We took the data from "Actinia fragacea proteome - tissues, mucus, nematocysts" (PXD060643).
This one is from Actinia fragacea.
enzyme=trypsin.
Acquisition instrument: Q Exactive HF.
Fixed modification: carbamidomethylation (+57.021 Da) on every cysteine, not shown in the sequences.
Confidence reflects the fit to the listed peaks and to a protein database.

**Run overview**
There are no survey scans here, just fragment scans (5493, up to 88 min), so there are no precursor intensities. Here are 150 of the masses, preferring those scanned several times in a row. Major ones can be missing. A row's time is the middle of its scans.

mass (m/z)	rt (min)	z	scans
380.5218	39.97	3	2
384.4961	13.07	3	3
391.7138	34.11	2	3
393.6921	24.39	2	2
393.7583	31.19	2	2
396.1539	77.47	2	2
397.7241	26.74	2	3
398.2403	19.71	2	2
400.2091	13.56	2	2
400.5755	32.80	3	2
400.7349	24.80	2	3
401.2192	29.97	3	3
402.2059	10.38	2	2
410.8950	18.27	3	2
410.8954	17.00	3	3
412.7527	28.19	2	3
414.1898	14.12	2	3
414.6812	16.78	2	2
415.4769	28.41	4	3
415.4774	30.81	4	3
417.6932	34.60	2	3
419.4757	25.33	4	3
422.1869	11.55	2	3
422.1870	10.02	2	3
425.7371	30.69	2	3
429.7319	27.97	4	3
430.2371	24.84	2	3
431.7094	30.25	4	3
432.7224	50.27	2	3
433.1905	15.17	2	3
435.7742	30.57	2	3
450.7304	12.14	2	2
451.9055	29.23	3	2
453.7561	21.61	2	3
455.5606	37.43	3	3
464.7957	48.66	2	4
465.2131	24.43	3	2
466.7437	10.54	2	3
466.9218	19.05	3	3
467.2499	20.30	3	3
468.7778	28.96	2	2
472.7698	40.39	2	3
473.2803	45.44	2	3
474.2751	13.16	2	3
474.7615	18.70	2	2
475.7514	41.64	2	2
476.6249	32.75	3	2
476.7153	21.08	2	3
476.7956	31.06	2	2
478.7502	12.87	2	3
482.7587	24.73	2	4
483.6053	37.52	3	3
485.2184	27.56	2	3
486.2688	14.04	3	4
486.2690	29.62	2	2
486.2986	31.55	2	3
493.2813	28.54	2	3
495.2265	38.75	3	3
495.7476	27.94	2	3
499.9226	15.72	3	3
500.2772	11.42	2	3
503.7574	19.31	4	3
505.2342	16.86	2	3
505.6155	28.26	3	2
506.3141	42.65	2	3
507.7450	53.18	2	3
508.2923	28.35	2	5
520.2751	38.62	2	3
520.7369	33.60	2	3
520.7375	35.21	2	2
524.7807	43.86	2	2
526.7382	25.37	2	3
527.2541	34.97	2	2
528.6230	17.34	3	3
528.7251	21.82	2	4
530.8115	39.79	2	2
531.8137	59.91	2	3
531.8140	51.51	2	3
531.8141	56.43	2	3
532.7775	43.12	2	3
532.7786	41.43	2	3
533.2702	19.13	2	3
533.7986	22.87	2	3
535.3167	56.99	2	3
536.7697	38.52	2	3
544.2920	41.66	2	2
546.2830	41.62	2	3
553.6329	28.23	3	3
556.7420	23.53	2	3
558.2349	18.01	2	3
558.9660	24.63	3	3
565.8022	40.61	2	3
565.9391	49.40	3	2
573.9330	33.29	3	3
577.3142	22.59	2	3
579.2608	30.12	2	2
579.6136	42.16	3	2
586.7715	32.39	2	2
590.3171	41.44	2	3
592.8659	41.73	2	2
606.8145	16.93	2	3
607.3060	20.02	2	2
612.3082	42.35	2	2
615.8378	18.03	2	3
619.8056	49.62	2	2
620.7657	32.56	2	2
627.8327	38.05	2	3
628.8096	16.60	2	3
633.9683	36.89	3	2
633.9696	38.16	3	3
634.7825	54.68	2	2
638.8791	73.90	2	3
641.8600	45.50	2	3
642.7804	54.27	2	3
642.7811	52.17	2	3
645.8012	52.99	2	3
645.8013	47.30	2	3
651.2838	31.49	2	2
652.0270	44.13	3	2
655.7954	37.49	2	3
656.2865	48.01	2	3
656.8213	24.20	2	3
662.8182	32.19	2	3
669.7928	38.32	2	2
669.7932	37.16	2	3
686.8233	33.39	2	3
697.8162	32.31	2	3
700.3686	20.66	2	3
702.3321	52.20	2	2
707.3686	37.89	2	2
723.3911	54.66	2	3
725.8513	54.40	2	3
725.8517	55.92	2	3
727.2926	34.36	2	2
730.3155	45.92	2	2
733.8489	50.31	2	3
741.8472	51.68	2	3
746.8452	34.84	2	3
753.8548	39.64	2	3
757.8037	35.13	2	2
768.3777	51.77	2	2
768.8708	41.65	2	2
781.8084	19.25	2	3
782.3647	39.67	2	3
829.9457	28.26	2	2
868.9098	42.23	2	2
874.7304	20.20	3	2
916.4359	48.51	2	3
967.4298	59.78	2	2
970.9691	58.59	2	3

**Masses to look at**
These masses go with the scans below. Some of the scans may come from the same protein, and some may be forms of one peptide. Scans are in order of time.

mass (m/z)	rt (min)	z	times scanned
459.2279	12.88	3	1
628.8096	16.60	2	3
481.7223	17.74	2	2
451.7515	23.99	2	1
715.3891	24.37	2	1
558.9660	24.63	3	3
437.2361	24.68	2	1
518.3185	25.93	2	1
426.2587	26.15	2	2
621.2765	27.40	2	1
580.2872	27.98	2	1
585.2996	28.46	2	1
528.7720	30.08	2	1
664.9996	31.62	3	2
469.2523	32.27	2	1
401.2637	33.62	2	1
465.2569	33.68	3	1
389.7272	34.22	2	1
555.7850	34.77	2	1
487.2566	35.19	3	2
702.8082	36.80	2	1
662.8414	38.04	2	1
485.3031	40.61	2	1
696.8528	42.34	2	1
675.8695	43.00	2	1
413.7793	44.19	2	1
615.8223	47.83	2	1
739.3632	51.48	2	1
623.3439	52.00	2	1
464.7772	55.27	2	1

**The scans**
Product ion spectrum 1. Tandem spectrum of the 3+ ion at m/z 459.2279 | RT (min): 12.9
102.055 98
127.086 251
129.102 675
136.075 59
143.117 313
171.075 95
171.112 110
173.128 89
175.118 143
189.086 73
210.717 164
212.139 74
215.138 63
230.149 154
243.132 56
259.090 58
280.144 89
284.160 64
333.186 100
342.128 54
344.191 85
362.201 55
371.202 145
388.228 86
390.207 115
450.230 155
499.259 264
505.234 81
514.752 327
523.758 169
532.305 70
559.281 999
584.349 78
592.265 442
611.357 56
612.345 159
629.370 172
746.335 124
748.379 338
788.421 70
Peptide candidates:
1. ESIEETKPESAR | highly likely
Identified fragments:
a1: 102.055
y1: 175.118
a2: 189.086
y5++: 280.144
y3: 333.186
y6++: 344.191
y8-H2O++: 450.230
y9-H2O++: 514.752
y9++: 523.758
y5: 559.281
y7: 788.421

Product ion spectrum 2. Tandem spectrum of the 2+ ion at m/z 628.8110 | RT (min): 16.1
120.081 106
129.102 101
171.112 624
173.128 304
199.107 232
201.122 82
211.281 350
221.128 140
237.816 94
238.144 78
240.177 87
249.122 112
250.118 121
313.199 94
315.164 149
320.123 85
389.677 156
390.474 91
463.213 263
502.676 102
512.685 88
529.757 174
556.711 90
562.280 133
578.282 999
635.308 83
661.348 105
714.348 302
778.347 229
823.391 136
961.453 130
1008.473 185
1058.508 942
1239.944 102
Peptide candidates: unidentified

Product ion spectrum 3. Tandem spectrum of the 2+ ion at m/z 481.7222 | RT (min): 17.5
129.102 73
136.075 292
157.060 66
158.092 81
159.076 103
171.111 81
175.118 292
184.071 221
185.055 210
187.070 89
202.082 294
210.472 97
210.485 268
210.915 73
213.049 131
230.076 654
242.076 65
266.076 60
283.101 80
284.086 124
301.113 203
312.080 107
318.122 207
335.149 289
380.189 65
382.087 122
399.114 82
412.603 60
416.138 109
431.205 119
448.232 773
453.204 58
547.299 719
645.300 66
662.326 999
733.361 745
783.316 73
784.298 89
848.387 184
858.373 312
Peptide candidates:
1. QDGDVICR | highly likely
Identified fragments:
y1-NH3: 158.092
y1: 175.118
b3-H2O: 283.101
b3-NH3: 284.086
b3: 301.113
y2-NH3: 318.122
y2: 335.149
b4-NH3: 399.114
b4: 416.138
y3-NH3: 431.205
y3: 448.232
y4: 547.299
y5-NH3: 645.300
y5: 662.326

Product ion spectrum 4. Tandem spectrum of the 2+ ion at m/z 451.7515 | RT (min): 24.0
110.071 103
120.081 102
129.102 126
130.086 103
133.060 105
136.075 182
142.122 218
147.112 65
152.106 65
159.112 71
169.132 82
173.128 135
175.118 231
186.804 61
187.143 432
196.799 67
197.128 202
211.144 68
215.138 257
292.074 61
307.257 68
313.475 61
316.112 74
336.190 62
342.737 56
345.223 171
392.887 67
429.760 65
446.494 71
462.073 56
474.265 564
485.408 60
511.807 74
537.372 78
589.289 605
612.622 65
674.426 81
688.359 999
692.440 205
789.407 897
Peptide candidates:
1. ITVDEAVR | highly likely
Identified fragments:
y1: 175.118
a2: 187.143
b2-H2O: 197.128
b2: 215.138
DEA internal: 316.112
y3: 345.223
y4: 474.265
y5: 589.289
y6: 688.359
y7: 789.407

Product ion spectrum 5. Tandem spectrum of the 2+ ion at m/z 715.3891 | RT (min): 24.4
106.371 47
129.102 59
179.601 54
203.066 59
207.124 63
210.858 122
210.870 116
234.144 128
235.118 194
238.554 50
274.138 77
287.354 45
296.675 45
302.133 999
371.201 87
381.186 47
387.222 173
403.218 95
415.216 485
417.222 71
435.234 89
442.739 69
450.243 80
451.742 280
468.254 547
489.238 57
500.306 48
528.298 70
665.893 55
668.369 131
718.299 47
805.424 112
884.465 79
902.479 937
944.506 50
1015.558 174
Peptide candidates:
1. SDVILPHTVPHSK | highly likely
Identified fragments:
y1-H2O: 129.102
b2: 203.066
PH-CO internal: 207.124
y2: 234.144
PH internal: 235.118
a3: 274.138
b3: 302.133
y3: 371.201
a4: 387.222
y7++: 403.218
b4: 415.216
PHTV internal: 435.234
y8-H2O++: 442.739
y4-H2O: 450.243
y8++: 451.742
y4: 468.254
a5: 500.306
b5: 528.298
y6: 668.369
y7: 805.424
y8-H2O: 884.465
y8: 902.479
b9-H2O: 944.506
y9: 1015.558

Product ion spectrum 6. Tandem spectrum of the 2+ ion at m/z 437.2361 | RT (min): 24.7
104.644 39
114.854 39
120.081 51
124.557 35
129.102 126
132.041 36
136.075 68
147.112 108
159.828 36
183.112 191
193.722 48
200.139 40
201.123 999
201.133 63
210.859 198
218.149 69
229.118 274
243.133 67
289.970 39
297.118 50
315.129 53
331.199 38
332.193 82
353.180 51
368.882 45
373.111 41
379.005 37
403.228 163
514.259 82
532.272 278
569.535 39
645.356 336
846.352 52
Peptide candidates:
1. DLLEANAK | almost certain
Identified fragments:
y1-H2O: 129.102
y1: 147.112
y2-H2O: 200.139
a2: 201.123
y2: 218.149
b2: 229.118
LE internal: 243.133
EAN-H2O internal: 297.118
EAN internal: 315.129
y3: 332.193
y4: 403.228
y5-H2O: 514.259
y5: 532.272
y6: 645.356

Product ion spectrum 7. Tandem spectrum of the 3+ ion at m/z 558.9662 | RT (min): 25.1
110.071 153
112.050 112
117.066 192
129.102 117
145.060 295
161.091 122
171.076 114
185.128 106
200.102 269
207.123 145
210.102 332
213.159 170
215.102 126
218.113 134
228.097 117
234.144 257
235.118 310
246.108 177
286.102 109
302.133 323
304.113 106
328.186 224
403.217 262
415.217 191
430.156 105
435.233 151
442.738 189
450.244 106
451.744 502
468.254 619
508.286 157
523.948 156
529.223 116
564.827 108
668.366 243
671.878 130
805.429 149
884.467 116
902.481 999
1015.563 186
Against scan 5, this peptide measures about 245.11 Da heavier. Recurring here: scan 5's y2, y4, y6, y7, y7++, y8, y8++ and y9.
Peptide candidates:
1. SGTSDVILPHTVPHSK | almost certain
Identified fragments:
immonium H: 110.071
a2: 117.066
y1-H2O: 129.102
b2: 145.060
PH-CO internal: 207.123
VI internal: 213.159
DV internal: 215.102
a3: 218.113
b3-H2O: 228.097
y2: 234.144
PH internal: 235.118
b3: 246.108
TSD-H2O internal: 286.102
SDV internal: 302.133
TSD internal: 304.113
DVI internal: 328.186
y7++: 403.217
SDVI internal: 415.217
b5-H2O: 430.156
PHTV internal: 435.233
y8-H2O++: 442.738
y4-H2O: 450.244
y8++: 451.744
y4: 468.254
y9++: 508.286
b6-H2O: 529.223
y10++: 564.827
y6: 668.366
y12++: 671.878
y7: 805.429
y8-H2O: 884.467
y8: 902.481
y9: 1015.563

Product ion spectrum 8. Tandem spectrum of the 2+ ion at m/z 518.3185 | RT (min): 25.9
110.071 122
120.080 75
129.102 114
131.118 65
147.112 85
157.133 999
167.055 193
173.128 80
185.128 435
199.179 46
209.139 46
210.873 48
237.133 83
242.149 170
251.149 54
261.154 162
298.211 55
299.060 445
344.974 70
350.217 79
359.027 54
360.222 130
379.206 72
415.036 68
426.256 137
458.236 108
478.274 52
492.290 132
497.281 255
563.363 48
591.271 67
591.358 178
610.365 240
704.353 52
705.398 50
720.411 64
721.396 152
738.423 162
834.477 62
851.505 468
Peptide candidates:
1. AILQIHVNK | almost certain
Identified fragments:
immonium H: 110.071
y1-H2O: 129.102
y1: 147.112
a2: 157.133
b2: 185.128
HV-CO internal: 209.139
HV internal: 237.133
LQ internal: 242.149
IH internal: 251.149
y2: 261.154
b3: 298.211
IHV internal: 350.217
y3: 360.222
QIH internal: 379.206
y7++: 426.256
QIHV internal: 478.274
LQIH internal: 492.290
y4: 497.281
y5: 610.365
y6-NH3: 721.396
y6: 738.423
y7-NH3: 834.477
y7: 851.505

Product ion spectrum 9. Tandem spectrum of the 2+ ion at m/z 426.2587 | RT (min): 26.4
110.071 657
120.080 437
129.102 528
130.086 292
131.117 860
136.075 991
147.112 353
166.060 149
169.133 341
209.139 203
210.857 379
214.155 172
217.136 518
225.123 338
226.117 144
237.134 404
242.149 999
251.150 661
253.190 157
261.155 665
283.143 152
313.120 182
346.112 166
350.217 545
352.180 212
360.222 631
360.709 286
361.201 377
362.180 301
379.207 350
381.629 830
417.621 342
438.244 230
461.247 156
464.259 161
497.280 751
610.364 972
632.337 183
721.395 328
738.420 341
Compared with scan 8, the neutral mass is about 184.12 Da lighter. Recurring here: that scan's y1, y2, y3, y4, y5 and y6.
Peptide candidates:
1. LQIHVNK | almost certain
Identified fragments:
immonium H: 110.071
y1-H2O: 129.102
y1-NH3: 130.086
y1: 147.112
HV-CO internal: 209.139
a2: 214.155
b2-NH3: 225.123
HV internal: 237.134
b2: 242.149
IH internal: 251.150
y2: 261.155
IHV internal: 350.217
y3: 360.222
y6-NH3++: 361.201
QIH internal: 379.207
IHVN internal: 464.259
y4: 497.280
y5: 610.364
y6-NH3: 721.395
y6: 738.420

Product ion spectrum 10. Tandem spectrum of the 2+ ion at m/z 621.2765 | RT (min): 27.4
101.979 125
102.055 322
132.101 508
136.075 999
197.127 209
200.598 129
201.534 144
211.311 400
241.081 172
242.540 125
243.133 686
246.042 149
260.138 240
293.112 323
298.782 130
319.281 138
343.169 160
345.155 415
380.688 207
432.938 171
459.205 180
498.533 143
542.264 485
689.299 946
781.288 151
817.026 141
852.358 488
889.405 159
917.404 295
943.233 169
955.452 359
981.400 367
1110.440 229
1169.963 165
Peptide candidates:
1. RADQAM[+15.9949]YEEL | almost certain
Identified fragments:
immonium E: 102.055
y1: 132.101
immonium Y: 136.075
y2-H2O: 243.133
YE internal: 293.112
b3: 343.169
b6++: 345.155
b5: 542.264
b6: 689.299
b7: 852.358
b8-CH4SO: 917.404
b8: 981.400
b9: 1110.440

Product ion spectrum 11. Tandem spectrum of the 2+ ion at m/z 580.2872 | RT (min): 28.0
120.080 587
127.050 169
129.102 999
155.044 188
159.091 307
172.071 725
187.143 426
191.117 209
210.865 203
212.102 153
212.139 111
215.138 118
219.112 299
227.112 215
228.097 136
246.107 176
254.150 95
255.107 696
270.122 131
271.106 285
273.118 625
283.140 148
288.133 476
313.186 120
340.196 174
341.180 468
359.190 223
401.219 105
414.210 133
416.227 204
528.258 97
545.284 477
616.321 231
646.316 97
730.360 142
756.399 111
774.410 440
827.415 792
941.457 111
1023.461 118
Peptide candidates:
1. FANPNAPCLR | highly likely
Identified fragments:
immonium F: 120.080
a2: 191.117
b2: 219.112
ANP internal: 283.140
y7++: 414.210
y4-NH3: 528.258
y4: 545.284
y5: 616.321
y6: 730.360
y7: 827.415
y8: 941.457

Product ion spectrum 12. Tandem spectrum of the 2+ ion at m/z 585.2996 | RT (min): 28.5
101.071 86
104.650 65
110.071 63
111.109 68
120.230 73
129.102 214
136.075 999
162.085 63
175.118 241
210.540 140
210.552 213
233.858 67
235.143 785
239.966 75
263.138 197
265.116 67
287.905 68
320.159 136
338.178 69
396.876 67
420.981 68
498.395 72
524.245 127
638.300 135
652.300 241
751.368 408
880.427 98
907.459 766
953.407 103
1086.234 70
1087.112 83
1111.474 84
Peptide candidates:
1. YVGVVQGEYR | highly likely
Identified fragments:
immonium Q: 101.071
immonium Y: 136.075
y1: 175.118
a2: 235.143
b2: 263.138
b3: 320.159
y2: 338.178
y4: 524.245
y5: 652.300
y6: 751.368
y8: 907.459

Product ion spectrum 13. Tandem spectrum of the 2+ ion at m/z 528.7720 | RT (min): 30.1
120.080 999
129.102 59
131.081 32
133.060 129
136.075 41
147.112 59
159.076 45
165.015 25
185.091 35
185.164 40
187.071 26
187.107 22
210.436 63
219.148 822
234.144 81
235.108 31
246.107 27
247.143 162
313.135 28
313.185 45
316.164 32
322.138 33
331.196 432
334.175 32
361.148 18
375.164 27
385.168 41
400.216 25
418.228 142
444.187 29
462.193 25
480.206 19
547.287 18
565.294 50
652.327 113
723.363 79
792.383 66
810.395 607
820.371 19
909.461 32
Peptide candidates:
1. FVSASFSPSK | almost certain
Identified fragments:
immonium F: 120.080
y1-H2O: 129.102
SA-CO internal: 131.081
y1: 147.112
SA internal: 159.076
SP internal: 185.091
VS internal: 187.107
a2: 219.148
y2: 234.144
SF internal: 235.108
SAS internal: 246.107
b2: 247.143
y3-H2O: 313.185
b3-H2O: 316.164
SFS internal: 322.138
y3: 331.196
b3: 334.175
y4-H2O: 400.216
y4: 418.228
y5-H2O: 547.287
y5: 565.294
y6: 652.327
y7: 723.363
y8-H2O: 792.383
y8: 810.395
y9: 909.461

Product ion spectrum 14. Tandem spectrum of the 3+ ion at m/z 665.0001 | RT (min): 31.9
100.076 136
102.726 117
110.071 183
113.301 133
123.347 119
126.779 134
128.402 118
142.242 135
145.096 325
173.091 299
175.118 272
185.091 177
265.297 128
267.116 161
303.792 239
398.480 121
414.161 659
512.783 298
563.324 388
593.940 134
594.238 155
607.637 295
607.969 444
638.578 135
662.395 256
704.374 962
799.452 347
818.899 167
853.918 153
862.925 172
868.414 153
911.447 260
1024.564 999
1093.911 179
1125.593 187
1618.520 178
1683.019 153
Peptide candidates:
1. ATPSNDPNATPQHVFLQR | highly likely
Identified fragments:
immonium H: 110.071
a2: 145.096
b2: 173.091
y1: 175.118
PS internal: 185.091
PSND internal: 414.161
y8++: 512.783
y4: 563.324
y16+++: 607.637
y16+++ 13C: 607.969
y5: 662.395
y12++: 704.374
y6: 799.452
y14++: 818.899
y15-NH3++: 853.918
y8: 1024.564

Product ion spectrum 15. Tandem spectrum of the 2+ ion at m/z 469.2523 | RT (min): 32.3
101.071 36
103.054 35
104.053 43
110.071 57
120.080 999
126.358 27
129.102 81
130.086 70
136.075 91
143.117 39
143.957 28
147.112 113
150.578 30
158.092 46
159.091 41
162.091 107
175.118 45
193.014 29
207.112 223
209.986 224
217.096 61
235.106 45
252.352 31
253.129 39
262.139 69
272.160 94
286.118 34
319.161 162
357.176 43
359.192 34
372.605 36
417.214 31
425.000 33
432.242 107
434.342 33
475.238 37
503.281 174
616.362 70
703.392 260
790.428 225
Peptide candidates:
1. FSSLALGDK | almost certain
Identified fragments:
immonium F: 120.080
y1-H2O: 129.102
y1-NH3: 130.086
y1: 147.112
a2: 207.112
b2-H2O: 217.096
b2: 235.106
y2: 262.139
SLA internal: 272.160
y3: 319.161
ALGD internal: 357.176
SSLA internal: 359.192
b4-H2O: 417.214
y4: 432.242
y5: 503.281
y6: 616.362
y7: 703.392
y8: 790.428

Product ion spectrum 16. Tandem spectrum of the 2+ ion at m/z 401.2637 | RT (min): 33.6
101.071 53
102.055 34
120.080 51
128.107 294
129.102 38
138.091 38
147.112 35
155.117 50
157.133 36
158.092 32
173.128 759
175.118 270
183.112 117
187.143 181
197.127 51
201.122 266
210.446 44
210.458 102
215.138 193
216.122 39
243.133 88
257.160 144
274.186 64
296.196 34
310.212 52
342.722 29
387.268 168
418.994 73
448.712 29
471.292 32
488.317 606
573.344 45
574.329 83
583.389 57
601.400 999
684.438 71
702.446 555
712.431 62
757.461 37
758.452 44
Peptide candidates:
1. VTLTIVR | almost certain
Identified fragments:
y1-NH3: 158.092
a2: 173.128
y1: 175.118
b2-H2O: 183.112
TL-CO internal: 187.143
TL-H2O internal: 197.127
b2: 201.122
TL internal: 215.138
y2-NH3: 257.160
y2: 274.186
b3-H2O: 296.196
y6-H2O++: 342.722
y3: 387.268
y4-NH3: 471.292
y4: 488.317
y5-H2O: 583.389
y5: 601.400
y6-H2O: 684.438
y6: 702.446

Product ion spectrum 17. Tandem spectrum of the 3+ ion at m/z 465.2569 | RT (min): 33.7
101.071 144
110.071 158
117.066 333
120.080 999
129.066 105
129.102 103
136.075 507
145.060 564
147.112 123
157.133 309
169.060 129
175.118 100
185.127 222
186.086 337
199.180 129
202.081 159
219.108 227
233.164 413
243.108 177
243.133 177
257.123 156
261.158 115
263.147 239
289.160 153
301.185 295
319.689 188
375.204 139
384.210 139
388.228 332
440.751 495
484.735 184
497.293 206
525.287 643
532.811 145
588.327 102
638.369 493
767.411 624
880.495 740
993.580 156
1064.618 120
Peptide candidates:
1. NSTPLLKPHETR picked at isotope +1 | more likely than not
Identified fragments:
immonium H: 110.071
y1: 175.118
b2: 202.081
y6-H2O++: 375.204
y6++: 384.210
y7++: 440.751
y8++: 497.293
y6: 767.411
y7: 880.495
y8: 993.580

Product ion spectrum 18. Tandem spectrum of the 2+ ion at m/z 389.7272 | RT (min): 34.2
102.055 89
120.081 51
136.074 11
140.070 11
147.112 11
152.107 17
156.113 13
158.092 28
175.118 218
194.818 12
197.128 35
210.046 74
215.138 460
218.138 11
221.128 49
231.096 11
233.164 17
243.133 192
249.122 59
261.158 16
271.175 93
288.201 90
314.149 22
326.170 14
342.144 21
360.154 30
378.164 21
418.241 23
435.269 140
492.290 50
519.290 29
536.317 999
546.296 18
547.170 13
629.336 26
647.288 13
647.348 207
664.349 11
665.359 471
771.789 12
Peptide candidates: no confident match

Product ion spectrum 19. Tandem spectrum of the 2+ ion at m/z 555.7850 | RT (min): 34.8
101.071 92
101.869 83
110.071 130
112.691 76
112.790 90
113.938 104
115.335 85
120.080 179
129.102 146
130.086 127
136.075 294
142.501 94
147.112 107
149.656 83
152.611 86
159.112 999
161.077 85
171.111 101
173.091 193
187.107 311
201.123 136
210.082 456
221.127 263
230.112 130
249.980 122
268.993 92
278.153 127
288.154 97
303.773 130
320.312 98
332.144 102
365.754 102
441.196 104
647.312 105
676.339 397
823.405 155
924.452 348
Peptide candidates:
1. SVTFNANVMK | almost certain
Identified fragments:
immonium F: 120.080
y1-H2O: 129.102
y1-NH3: 130.086
y1: 147.112
a2: 159.112
b2: 187.107
VT internal: 201.123
y2: 278.153
b3: 288.154
y6: 676.339
y7: 823.405
y8: 924.452

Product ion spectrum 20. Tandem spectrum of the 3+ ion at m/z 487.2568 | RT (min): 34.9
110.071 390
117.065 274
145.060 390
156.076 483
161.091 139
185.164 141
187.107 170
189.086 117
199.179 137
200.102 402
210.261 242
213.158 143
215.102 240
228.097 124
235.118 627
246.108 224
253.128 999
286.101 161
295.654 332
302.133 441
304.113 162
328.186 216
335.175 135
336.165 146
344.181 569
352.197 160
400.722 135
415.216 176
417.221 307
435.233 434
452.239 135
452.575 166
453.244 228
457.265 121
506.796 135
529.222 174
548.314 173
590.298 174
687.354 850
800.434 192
Compared with scan 7, the neutral mass is about 215.13 Da lighter. Shared peaks include that scan's b2 and b3. Shifted by that mass, divided by the ion's charge: that scan's y4 to 253.128 (y2 here), y6 to 453.244 (y4 here), y7 to 590.298 (y5 here), y7++ to 295.654 (y5++ here), y8 to 687.354 (y6 here).
Peptide candidates:
1. SGTSDVILPHTVPH | almost certain
Identified fragments:
immonium H: 110.071
a2: 117.065
b2: 145.060
y1: 156.076
TS-CO internal: 161.091
VI-CO internal: 185.164
DV-CO internal: 187.107
TS internal: 189.086
VI internal: 213.158
DV internal: 215.102
b3-H2O: 228.097
y2-H2O: 235.118
b3: 246.108
y2: 253.128
TSD-H2O internal: 286.101
y5++: 295.654
SDV internal: 302.133
TSD internal: 304.113
DVI internal: 328.186
y6-H2O++: 335.175
PHT internal: 336.165
y6++: 344.181
y3: 352.197
y7++: 400.722
SDVI internal: 415.216
y4-H2O: 435.233
y4: 453.244
y8++: 457.265
y9++: 506.796
b6-H2O: 529.222
y5: 590.298
y6: 687.354
y7: 800.434

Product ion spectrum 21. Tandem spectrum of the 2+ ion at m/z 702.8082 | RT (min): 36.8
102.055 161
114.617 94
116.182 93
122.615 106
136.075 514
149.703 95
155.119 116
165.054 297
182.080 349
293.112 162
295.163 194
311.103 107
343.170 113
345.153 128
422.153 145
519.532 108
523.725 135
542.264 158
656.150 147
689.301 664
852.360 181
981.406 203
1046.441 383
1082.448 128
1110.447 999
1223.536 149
Relative to scan 10, this peptide measures about 163.06 Da heavier. Recurring here: that scan's b3, b5, b6, b6++, b7, b8 and b9. Moved by the same mass: that scan's y1 to 295.163 (y2 here).
Peptide candidates:
1. RADQAM[+15.9949]YEELY | almost certain
Identified fragments:
immonium E: 102.055
immonium Y: 136.075
y1: 182.080
YE internal: 293.112
y2: 295.163
M[+15.9949]Y internal: 311.103
b3: 343.170
b6++: 345.153
YEE internal: 422.153
b5: 542.264
b6: 689.301
b7: 852.360
b8: 981.406
b9-CH4SO: 1046.441
a9: 1082.448
b9: 1110.447
b10: 1223.536

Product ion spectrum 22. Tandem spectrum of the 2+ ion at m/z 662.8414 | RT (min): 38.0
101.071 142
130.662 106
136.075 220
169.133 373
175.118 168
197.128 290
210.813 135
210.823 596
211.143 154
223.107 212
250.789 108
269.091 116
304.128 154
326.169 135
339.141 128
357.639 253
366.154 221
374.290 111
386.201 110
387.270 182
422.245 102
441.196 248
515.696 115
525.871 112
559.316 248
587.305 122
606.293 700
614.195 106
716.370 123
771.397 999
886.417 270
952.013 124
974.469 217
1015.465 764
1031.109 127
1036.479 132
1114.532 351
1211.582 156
Peptide candidates:
1. IPVEDPDGDIVR | almost certain
Identified fragments:
PV-CO internal: 169.133
y1: 175.118
PV internal: 197.128
b2: 211.143
PVE internal: 326.169
y7++: 386.201
y3: 387.270
PVED internal: 441.196
y5: 559.316
y11++: 606.293
y7: 771.397
y8: 886.417
y9: 1015.465
y10: 1114.532
y11: 1211.582

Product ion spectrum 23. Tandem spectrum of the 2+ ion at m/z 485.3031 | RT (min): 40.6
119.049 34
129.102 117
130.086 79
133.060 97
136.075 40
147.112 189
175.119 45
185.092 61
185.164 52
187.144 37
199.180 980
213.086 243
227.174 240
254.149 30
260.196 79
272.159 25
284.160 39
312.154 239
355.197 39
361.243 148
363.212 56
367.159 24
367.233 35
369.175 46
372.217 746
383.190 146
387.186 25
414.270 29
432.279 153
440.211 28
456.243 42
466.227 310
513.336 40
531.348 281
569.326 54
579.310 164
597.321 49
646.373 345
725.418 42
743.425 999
Peptide candidates:
1. ILPDVATIK | almost certain
Identified fragments:
y1-H2O: 129.102
y1-NH3: 130.086
y1: 147.112
PD-CO internal: 185.092
a2: 199.180
PD internal: 213.086
b2: 227.174
VAT-H2O internal: 254.149
y2: 260.196
VAT internal: 272.159
PDV internal: 312.154
y3: 361.243
y7-H2O++: 363.212
y7++: 372.217
PDVA internal: 383.190
DVAT internal: 387.186
y4-H2O: 414.270
y4: 432.279
y5-H2O: 513.336
y5: 531.348
PDVATI internal: 597.321
y6: 646.373
y7-H2O: 725.418
y7: 743.425

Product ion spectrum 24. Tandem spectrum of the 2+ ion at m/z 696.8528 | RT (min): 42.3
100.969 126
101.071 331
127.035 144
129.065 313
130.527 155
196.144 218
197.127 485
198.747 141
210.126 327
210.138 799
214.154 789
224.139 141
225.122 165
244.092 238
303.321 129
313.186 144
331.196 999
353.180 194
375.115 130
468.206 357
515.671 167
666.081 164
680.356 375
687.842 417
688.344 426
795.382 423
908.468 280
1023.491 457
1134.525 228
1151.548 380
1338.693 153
Peptide candidates:
1. QIQDLDFTTPSK | almost certain
Identified fragments:
a1: 101.071
a2: 214.154
b2-H2O: 224.139
b2-NH3: 225.122
QD internal: 244.092
y3-H2O: 313.186
y3: 331.196
b3-NH3: 353.180
b4-NH3: 468.206
y6: 680.356
precursor-H2O++: 687.842
precursor-H2O++ 13C: 688.344
y7: 795.382
y8: 908.468
y9: 1023.491
y10-NH3: 1134.525
y10: 1151.548

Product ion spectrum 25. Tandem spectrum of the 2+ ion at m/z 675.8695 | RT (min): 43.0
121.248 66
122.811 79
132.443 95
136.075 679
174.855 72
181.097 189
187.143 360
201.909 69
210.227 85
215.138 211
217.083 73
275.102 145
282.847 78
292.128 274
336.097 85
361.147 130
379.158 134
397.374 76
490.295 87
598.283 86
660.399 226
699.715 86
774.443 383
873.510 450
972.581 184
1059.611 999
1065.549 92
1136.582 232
Peptide candidates:
1. YQSVVNGLTITR | highly likely
Identified fragments:
immonium Y: 136.075
LT-CO internal: 187.143
LT internal: 215.138
b2-NH3: 275.102
b2: 292.128
b3-H2O: 361.147
b3: 379.158
y4: 490.295
y6: 660.399
y7: 774.443
y8: 873.510
y9: 972.581
y10: 1059.611

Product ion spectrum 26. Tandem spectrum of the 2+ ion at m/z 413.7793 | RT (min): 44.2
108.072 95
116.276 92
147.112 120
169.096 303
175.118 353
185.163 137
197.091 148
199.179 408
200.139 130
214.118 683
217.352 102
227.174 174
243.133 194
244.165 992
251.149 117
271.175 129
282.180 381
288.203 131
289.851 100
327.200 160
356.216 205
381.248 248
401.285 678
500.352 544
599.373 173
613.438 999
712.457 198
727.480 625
Peptide candidates:
1. VNLVILR | almost certain
Identified fragments:
y1: 175.118
b2-NH3: 197.091
IL-CO internal: 199.179
b2: 214.118
IL internal: 227.174
y2-NH3: 271.175
y2: 288.203
b3: 327.200
y3: 401.285
y4: 500.352
y5: 613.438
y6: 727.480

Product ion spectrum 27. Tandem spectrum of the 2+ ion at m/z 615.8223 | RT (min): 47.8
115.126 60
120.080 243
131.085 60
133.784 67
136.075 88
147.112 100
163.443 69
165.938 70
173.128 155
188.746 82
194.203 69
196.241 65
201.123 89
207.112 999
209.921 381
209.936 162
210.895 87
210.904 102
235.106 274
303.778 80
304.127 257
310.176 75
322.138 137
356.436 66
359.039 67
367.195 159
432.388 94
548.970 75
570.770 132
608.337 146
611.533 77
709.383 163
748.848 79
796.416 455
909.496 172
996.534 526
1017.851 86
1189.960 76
Peptide candidates:
1. SFSISTGALGYK | almost certain
Identified fragments:
immonium F: 120.080
immonium Y: 136.075
y1: 147.112
SI-CO internal: 173.128
SI internal: 201.123
a2: 207.112
b2: 235.106
b3-H2O: 304.127
y2: 310.176
b3: 322.138
y3: 367.195
y6: 608.337
y7: 709.383
y8: 796.416
y9: 909.496
y10: 996.534

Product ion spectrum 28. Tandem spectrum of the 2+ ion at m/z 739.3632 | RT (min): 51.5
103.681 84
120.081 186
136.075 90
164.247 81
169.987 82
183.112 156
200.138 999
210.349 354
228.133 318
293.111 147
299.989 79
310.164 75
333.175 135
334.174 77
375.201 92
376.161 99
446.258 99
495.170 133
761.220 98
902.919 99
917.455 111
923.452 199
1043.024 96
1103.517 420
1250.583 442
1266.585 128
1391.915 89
Peptide candidates:
1. NIFGENDELIGEK | highly likely
Identified fragments:
immonium F: 120.081
a2: 200.138
b2: 228.133
y3: 333.175
b3: 375.201
y4: 446.258
y8: 917.455
y10: 1103.517
y11: 1250.583

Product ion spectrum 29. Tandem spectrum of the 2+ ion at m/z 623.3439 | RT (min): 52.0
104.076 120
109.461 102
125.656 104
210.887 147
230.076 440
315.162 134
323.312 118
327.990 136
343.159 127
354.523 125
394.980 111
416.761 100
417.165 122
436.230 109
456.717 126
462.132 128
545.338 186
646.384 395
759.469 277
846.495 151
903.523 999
Peptide candidates:
1. NDLGSITGISVR[+14.0157] | highly likely
Identified fragments:
b2: 230.076
a3: 315.162
b3: 343.159
y5: 545.338
y6: 646.384
y7: 759.469
y8: 846.495
y9: 903.523

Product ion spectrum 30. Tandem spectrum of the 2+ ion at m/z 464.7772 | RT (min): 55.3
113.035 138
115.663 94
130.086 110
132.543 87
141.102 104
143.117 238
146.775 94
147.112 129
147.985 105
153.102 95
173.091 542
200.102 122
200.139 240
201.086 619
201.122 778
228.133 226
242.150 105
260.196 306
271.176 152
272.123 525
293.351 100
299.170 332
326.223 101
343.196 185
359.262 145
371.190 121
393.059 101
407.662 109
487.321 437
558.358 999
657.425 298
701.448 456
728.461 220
Peptide candidates:
1. EAAVNALLK | almost certain
Identified fragments:
y1-NH3: 130.086
y1: 147.112
a2: 173.091
b2: 201.086
AAV internal: 242.150
y2: 260.196
b3: 272.123
NAL internal: 299.170
a4: 343.196
b4: 371.190
y5: 558.358
y6: 657.425
y7: 728.461

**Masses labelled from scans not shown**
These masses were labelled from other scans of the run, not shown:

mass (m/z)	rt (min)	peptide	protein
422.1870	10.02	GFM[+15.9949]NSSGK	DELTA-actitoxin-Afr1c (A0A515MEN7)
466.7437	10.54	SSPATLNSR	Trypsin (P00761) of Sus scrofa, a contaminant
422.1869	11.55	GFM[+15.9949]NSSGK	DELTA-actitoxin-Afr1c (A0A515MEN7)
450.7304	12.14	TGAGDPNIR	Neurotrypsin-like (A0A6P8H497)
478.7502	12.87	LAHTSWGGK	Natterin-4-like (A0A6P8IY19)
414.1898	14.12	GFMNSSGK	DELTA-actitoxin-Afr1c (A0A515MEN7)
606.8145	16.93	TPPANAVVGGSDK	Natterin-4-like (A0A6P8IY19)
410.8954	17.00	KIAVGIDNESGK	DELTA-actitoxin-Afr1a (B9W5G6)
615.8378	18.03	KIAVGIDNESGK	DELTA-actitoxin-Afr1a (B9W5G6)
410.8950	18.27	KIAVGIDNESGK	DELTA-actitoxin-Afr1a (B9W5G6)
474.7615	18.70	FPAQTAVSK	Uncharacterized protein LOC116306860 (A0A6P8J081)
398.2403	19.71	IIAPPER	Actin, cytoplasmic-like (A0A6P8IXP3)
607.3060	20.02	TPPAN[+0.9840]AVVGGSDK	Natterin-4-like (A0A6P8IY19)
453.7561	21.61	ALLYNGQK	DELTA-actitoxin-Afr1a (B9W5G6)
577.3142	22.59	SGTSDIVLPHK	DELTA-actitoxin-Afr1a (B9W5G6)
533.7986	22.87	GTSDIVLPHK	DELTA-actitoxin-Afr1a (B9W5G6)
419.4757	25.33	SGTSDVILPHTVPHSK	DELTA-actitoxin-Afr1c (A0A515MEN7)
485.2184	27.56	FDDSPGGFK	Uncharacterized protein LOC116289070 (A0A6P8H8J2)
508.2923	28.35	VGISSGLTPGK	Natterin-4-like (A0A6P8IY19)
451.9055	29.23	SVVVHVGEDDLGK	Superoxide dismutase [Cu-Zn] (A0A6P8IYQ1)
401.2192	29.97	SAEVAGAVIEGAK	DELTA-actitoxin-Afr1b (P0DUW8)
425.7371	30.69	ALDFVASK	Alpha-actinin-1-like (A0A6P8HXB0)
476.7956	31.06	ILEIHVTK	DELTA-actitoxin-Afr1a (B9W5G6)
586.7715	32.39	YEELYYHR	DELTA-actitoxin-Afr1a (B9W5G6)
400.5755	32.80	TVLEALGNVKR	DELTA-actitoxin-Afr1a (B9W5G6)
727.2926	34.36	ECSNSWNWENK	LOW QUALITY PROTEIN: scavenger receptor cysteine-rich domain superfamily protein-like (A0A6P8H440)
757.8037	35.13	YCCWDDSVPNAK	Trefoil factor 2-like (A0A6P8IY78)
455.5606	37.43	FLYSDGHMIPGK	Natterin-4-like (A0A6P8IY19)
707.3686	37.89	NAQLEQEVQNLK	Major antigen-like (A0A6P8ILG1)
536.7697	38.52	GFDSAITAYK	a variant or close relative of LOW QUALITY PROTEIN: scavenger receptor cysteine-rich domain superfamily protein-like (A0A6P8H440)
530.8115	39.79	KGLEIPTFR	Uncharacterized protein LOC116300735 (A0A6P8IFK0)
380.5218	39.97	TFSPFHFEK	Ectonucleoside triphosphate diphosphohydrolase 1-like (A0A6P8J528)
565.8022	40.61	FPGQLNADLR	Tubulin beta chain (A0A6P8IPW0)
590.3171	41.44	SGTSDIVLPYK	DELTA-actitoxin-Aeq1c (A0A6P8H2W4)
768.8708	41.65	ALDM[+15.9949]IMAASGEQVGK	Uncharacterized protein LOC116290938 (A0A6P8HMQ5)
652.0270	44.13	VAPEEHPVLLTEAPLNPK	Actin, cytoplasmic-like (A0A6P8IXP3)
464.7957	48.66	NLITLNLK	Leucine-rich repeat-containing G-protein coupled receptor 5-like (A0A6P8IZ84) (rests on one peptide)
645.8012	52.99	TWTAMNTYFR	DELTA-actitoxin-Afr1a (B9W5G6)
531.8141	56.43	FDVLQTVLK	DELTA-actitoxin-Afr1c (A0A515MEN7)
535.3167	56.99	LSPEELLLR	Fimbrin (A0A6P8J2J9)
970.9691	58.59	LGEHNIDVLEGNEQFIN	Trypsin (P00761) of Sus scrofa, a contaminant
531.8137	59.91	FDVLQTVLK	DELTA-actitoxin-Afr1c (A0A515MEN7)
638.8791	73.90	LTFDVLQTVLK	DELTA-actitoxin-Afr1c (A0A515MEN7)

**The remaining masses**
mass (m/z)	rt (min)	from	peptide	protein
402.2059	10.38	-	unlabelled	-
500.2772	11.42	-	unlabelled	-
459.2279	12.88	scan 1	ESIEETKPESAR	Uncharacterized protein LOC116300680 isoform X1 (A0A6P8IFD1)
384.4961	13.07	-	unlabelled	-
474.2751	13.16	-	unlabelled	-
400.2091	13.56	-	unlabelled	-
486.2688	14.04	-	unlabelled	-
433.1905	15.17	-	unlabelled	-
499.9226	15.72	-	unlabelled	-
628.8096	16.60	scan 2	unlabelled	-
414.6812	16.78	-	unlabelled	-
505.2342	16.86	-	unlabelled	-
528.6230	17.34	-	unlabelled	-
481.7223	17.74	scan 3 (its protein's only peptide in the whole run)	QDGDVICR	Deleted in malignant brain tumors 1 protein-like (A0A6P8HFR4) (rests on one peptide)
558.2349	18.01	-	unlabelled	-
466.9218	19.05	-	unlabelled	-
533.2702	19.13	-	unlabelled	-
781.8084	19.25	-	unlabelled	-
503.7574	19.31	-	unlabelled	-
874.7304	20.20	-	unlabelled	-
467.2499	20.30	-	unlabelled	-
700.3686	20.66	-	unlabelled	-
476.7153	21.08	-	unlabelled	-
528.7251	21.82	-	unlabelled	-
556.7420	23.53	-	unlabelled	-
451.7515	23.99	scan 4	ITVDEAVR	Uncharacterized protein LOC116300680 isoform X1 (A0A6P8IFD1)
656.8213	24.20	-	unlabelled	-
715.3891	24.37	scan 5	SDVILPHTVPHSK	DELTA-actitoxin-Afr1c (A0A515MEN7)
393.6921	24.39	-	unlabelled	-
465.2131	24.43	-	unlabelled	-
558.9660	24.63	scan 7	SGTSDVILPHTVPHSK	DELTA-actitoxin-Afr1c (A0A515MEN7)
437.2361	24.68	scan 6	DLLEANAK	Malate dehydrogenase (A0A6P8HEL0)
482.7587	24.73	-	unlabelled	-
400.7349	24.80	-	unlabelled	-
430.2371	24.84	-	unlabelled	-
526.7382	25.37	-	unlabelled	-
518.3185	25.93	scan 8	AILQIHVNK	DELTA-actitoxin-Afr1c (A0A515MEN7)
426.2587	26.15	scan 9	LQIHVNK	DELTA-actitoxin-Afr1c (A0A515MEN7)
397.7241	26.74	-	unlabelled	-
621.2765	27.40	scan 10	RADQAM[+15.9949]YEEL	DELTA-actitoxin-Afr1c (A0A515MEN7)
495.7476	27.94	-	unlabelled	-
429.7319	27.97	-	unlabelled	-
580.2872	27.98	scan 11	FANPNAPCLR	Uncharacterized protein LOC116300680 isoform X1 (A0A6P8IFD1)
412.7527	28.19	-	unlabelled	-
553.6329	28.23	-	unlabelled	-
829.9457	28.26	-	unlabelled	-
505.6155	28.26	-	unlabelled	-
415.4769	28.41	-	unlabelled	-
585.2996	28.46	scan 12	YVGVVQGEYR	Uncharacterized protein LOC116300680 isoform X1 (A0A6P8IFD1)
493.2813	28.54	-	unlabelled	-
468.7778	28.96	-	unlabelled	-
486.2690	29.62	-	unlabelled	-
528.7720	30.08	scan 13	FVSASFSPSK	a variant or close relative of Oncoprotein-induced transcript 3 protein-like isoform X1 (A0A6P8I0Z5)
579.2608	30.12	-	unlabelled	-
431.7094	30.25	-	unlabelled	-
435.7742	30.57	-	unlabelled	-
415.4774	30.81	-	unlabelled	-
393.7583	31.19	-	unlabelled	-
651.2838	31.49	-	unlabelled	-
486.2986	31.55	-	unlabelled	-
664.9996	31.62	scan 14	ATPSNDPNATPQHVFLQR	Oncoprotein-induced transcript 3 protein-like isoform X1 (A0A6P8I0Z5)
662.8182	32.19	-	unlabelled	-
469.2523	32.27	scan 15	FSSLALGDK	Uncharacterized protein LOC116300680 isoform X1 (A0A6P8IFD1)
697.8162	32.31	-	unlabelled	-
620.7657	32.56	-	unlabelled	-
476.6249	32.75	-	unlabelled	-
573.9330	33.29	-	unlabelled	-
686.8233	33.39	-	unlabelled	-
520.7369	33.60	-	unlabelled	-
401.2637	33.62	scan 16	VTLTIVR	Uncharacterized protein LOC116303960 (A0A6P8IT64)
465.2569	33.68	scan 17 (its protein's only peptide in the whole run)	NSTPLLKPHETR picked at isotope +1 (uncertain)	Uncharacterized protein LOC116307431 (A0A6P8J1S5), if the peptide is right (rests on one peptide)
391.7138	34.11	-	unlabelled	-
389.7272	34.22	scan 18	unlabelled	-
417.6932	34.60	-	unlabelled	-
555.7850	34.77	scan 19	SVTFNANVMK	Uncharacterized protein LOC116300680 isoform X1 (A0A6P8IFD1)
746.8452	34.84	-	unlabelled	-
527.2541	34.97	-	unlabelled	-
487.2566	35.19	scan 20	SGTSDVILPHTVPH	DELTA-actitoxin-Afr1c (A0A515MEN7)
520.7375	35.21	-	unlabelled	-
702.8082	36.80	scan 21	RADQAM[+15.9949]YEELY	DELTA-actitoxin-Afr1c (A0A515MEN7)
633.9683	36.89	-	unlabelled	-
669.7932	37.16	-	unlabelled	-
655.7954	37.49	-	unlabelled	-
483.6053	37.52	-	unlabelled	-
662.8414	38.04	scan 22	IPVEDPDGDIVR	Oncoprotein-induced transcript 3 protein-like isoform X1 (A0A6P8I0Z5)
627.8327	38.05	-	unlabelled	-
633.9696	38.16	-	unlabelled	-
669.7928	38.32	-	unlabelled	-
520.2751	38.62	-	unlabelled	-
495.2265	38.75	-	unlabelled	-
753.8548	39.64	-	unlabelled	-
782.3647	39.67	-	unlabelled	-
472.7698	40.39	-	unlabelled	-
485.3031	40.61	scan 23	ILPDVATIK	Uncharacterized protein LOC116303960 (A0A6P8IT64)
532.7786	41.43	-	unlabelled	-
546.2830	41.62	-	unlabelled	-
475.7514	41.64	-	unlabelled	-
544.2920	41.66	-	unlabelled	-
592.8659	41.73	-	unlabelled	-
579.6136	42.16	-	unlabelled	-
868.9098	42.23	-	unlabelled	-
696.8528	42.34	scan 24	QIQDLDFTTPSK	Uncharacterized protein LOC116300680 isoform X1 (A0A6P8IFD1)
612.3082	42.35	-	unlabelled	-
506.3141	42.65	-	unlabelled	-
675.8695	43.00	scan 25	YQSVVNGLTITR	a variant or close relative of Oncoprotein-induced transcript 3 protein-like isoform X1 (A0A6P8I0Z5)
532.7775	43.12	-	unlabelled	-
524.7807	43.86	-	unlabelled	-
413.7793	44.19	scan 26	VNLVILR	Uncharacterized protein LOC116303960 (A0A6P8IT64)
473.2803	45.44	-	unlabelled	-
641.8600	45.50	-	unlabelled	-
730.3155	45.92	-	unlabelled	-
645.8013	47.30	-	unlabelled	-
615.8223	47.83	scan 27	SFSISTGALGYK	Uncharacterized protein LOC116300680 isoform X1 (A0A6P8IFD1)
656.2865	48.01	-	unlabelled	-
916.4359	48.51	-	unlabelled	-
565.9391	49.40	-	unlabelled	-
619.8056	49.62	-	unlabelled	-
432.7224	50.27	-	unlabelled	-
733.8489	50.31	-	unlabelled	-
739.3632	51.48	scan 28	NIFGENDELIGEK	Triosephosphate isomerase (A0A6P8IS64)
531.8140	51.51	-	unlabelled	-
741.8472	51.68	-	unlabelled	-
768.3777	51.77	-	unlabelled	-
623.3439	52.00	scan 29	NDLGSITGISVR[+14.0157]	Metalloendopeptidase (A0A6P8ID79)
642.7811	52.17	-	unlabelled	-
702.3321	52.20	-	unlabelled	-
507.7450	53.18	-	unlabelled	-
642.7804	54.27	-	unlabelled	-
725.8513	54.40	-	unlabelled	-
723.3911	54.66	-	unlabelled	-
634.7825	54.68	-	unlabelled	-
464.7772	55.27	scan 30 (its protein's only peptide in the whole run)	EAAVNALLK	Mediator of RNA polymerase II transcription subunit 14 (A0A6P8HD62) (rests on one peptide)
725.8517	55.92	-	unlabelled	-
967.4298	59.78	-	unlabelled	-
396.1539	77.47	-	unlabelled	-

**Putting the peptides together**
- Scans 1, 4, 11, 12, 15, 19, 24 and 27: 8 peptides of Uncharacterized protein LOC116300680 isoform X1 (LOC116300680, A0A6P8IFD1, Actinia tenebrosa). These scans cover residues 320-331, 1060-1071, 1359-1368, 1842-1851, 2681-2688, 2810-2821, 2833-2841 and 4748-4757 of its 4885 residues.
- Scans 5, 7, 8, 9, 10, 20 and 21: 7 peptides of DELTA-actitoxin-Afr1c (A0A515MEN7, Actinia fragacea). These scans cover residues 54-69, 127-137 and 170-178 of its 179 residues.
- Scans 13, 14, 22 and 25: 4 peptides of Oncoprotein-induced transcript 3 protein-like isoform X1 (LOC116294983, A0A6P8I0Z5, Actinia tenebrosa) or of its close relatives.
- Scans 16, 23 and 26: 3 peptides of Uncharacterized protein LOC116303960 (LOC116303960, A0A6P8IT64, Actinia tenebrosa). These scans cover residues 194-200, 836-844 and 1333-1339 of its 1577 residues.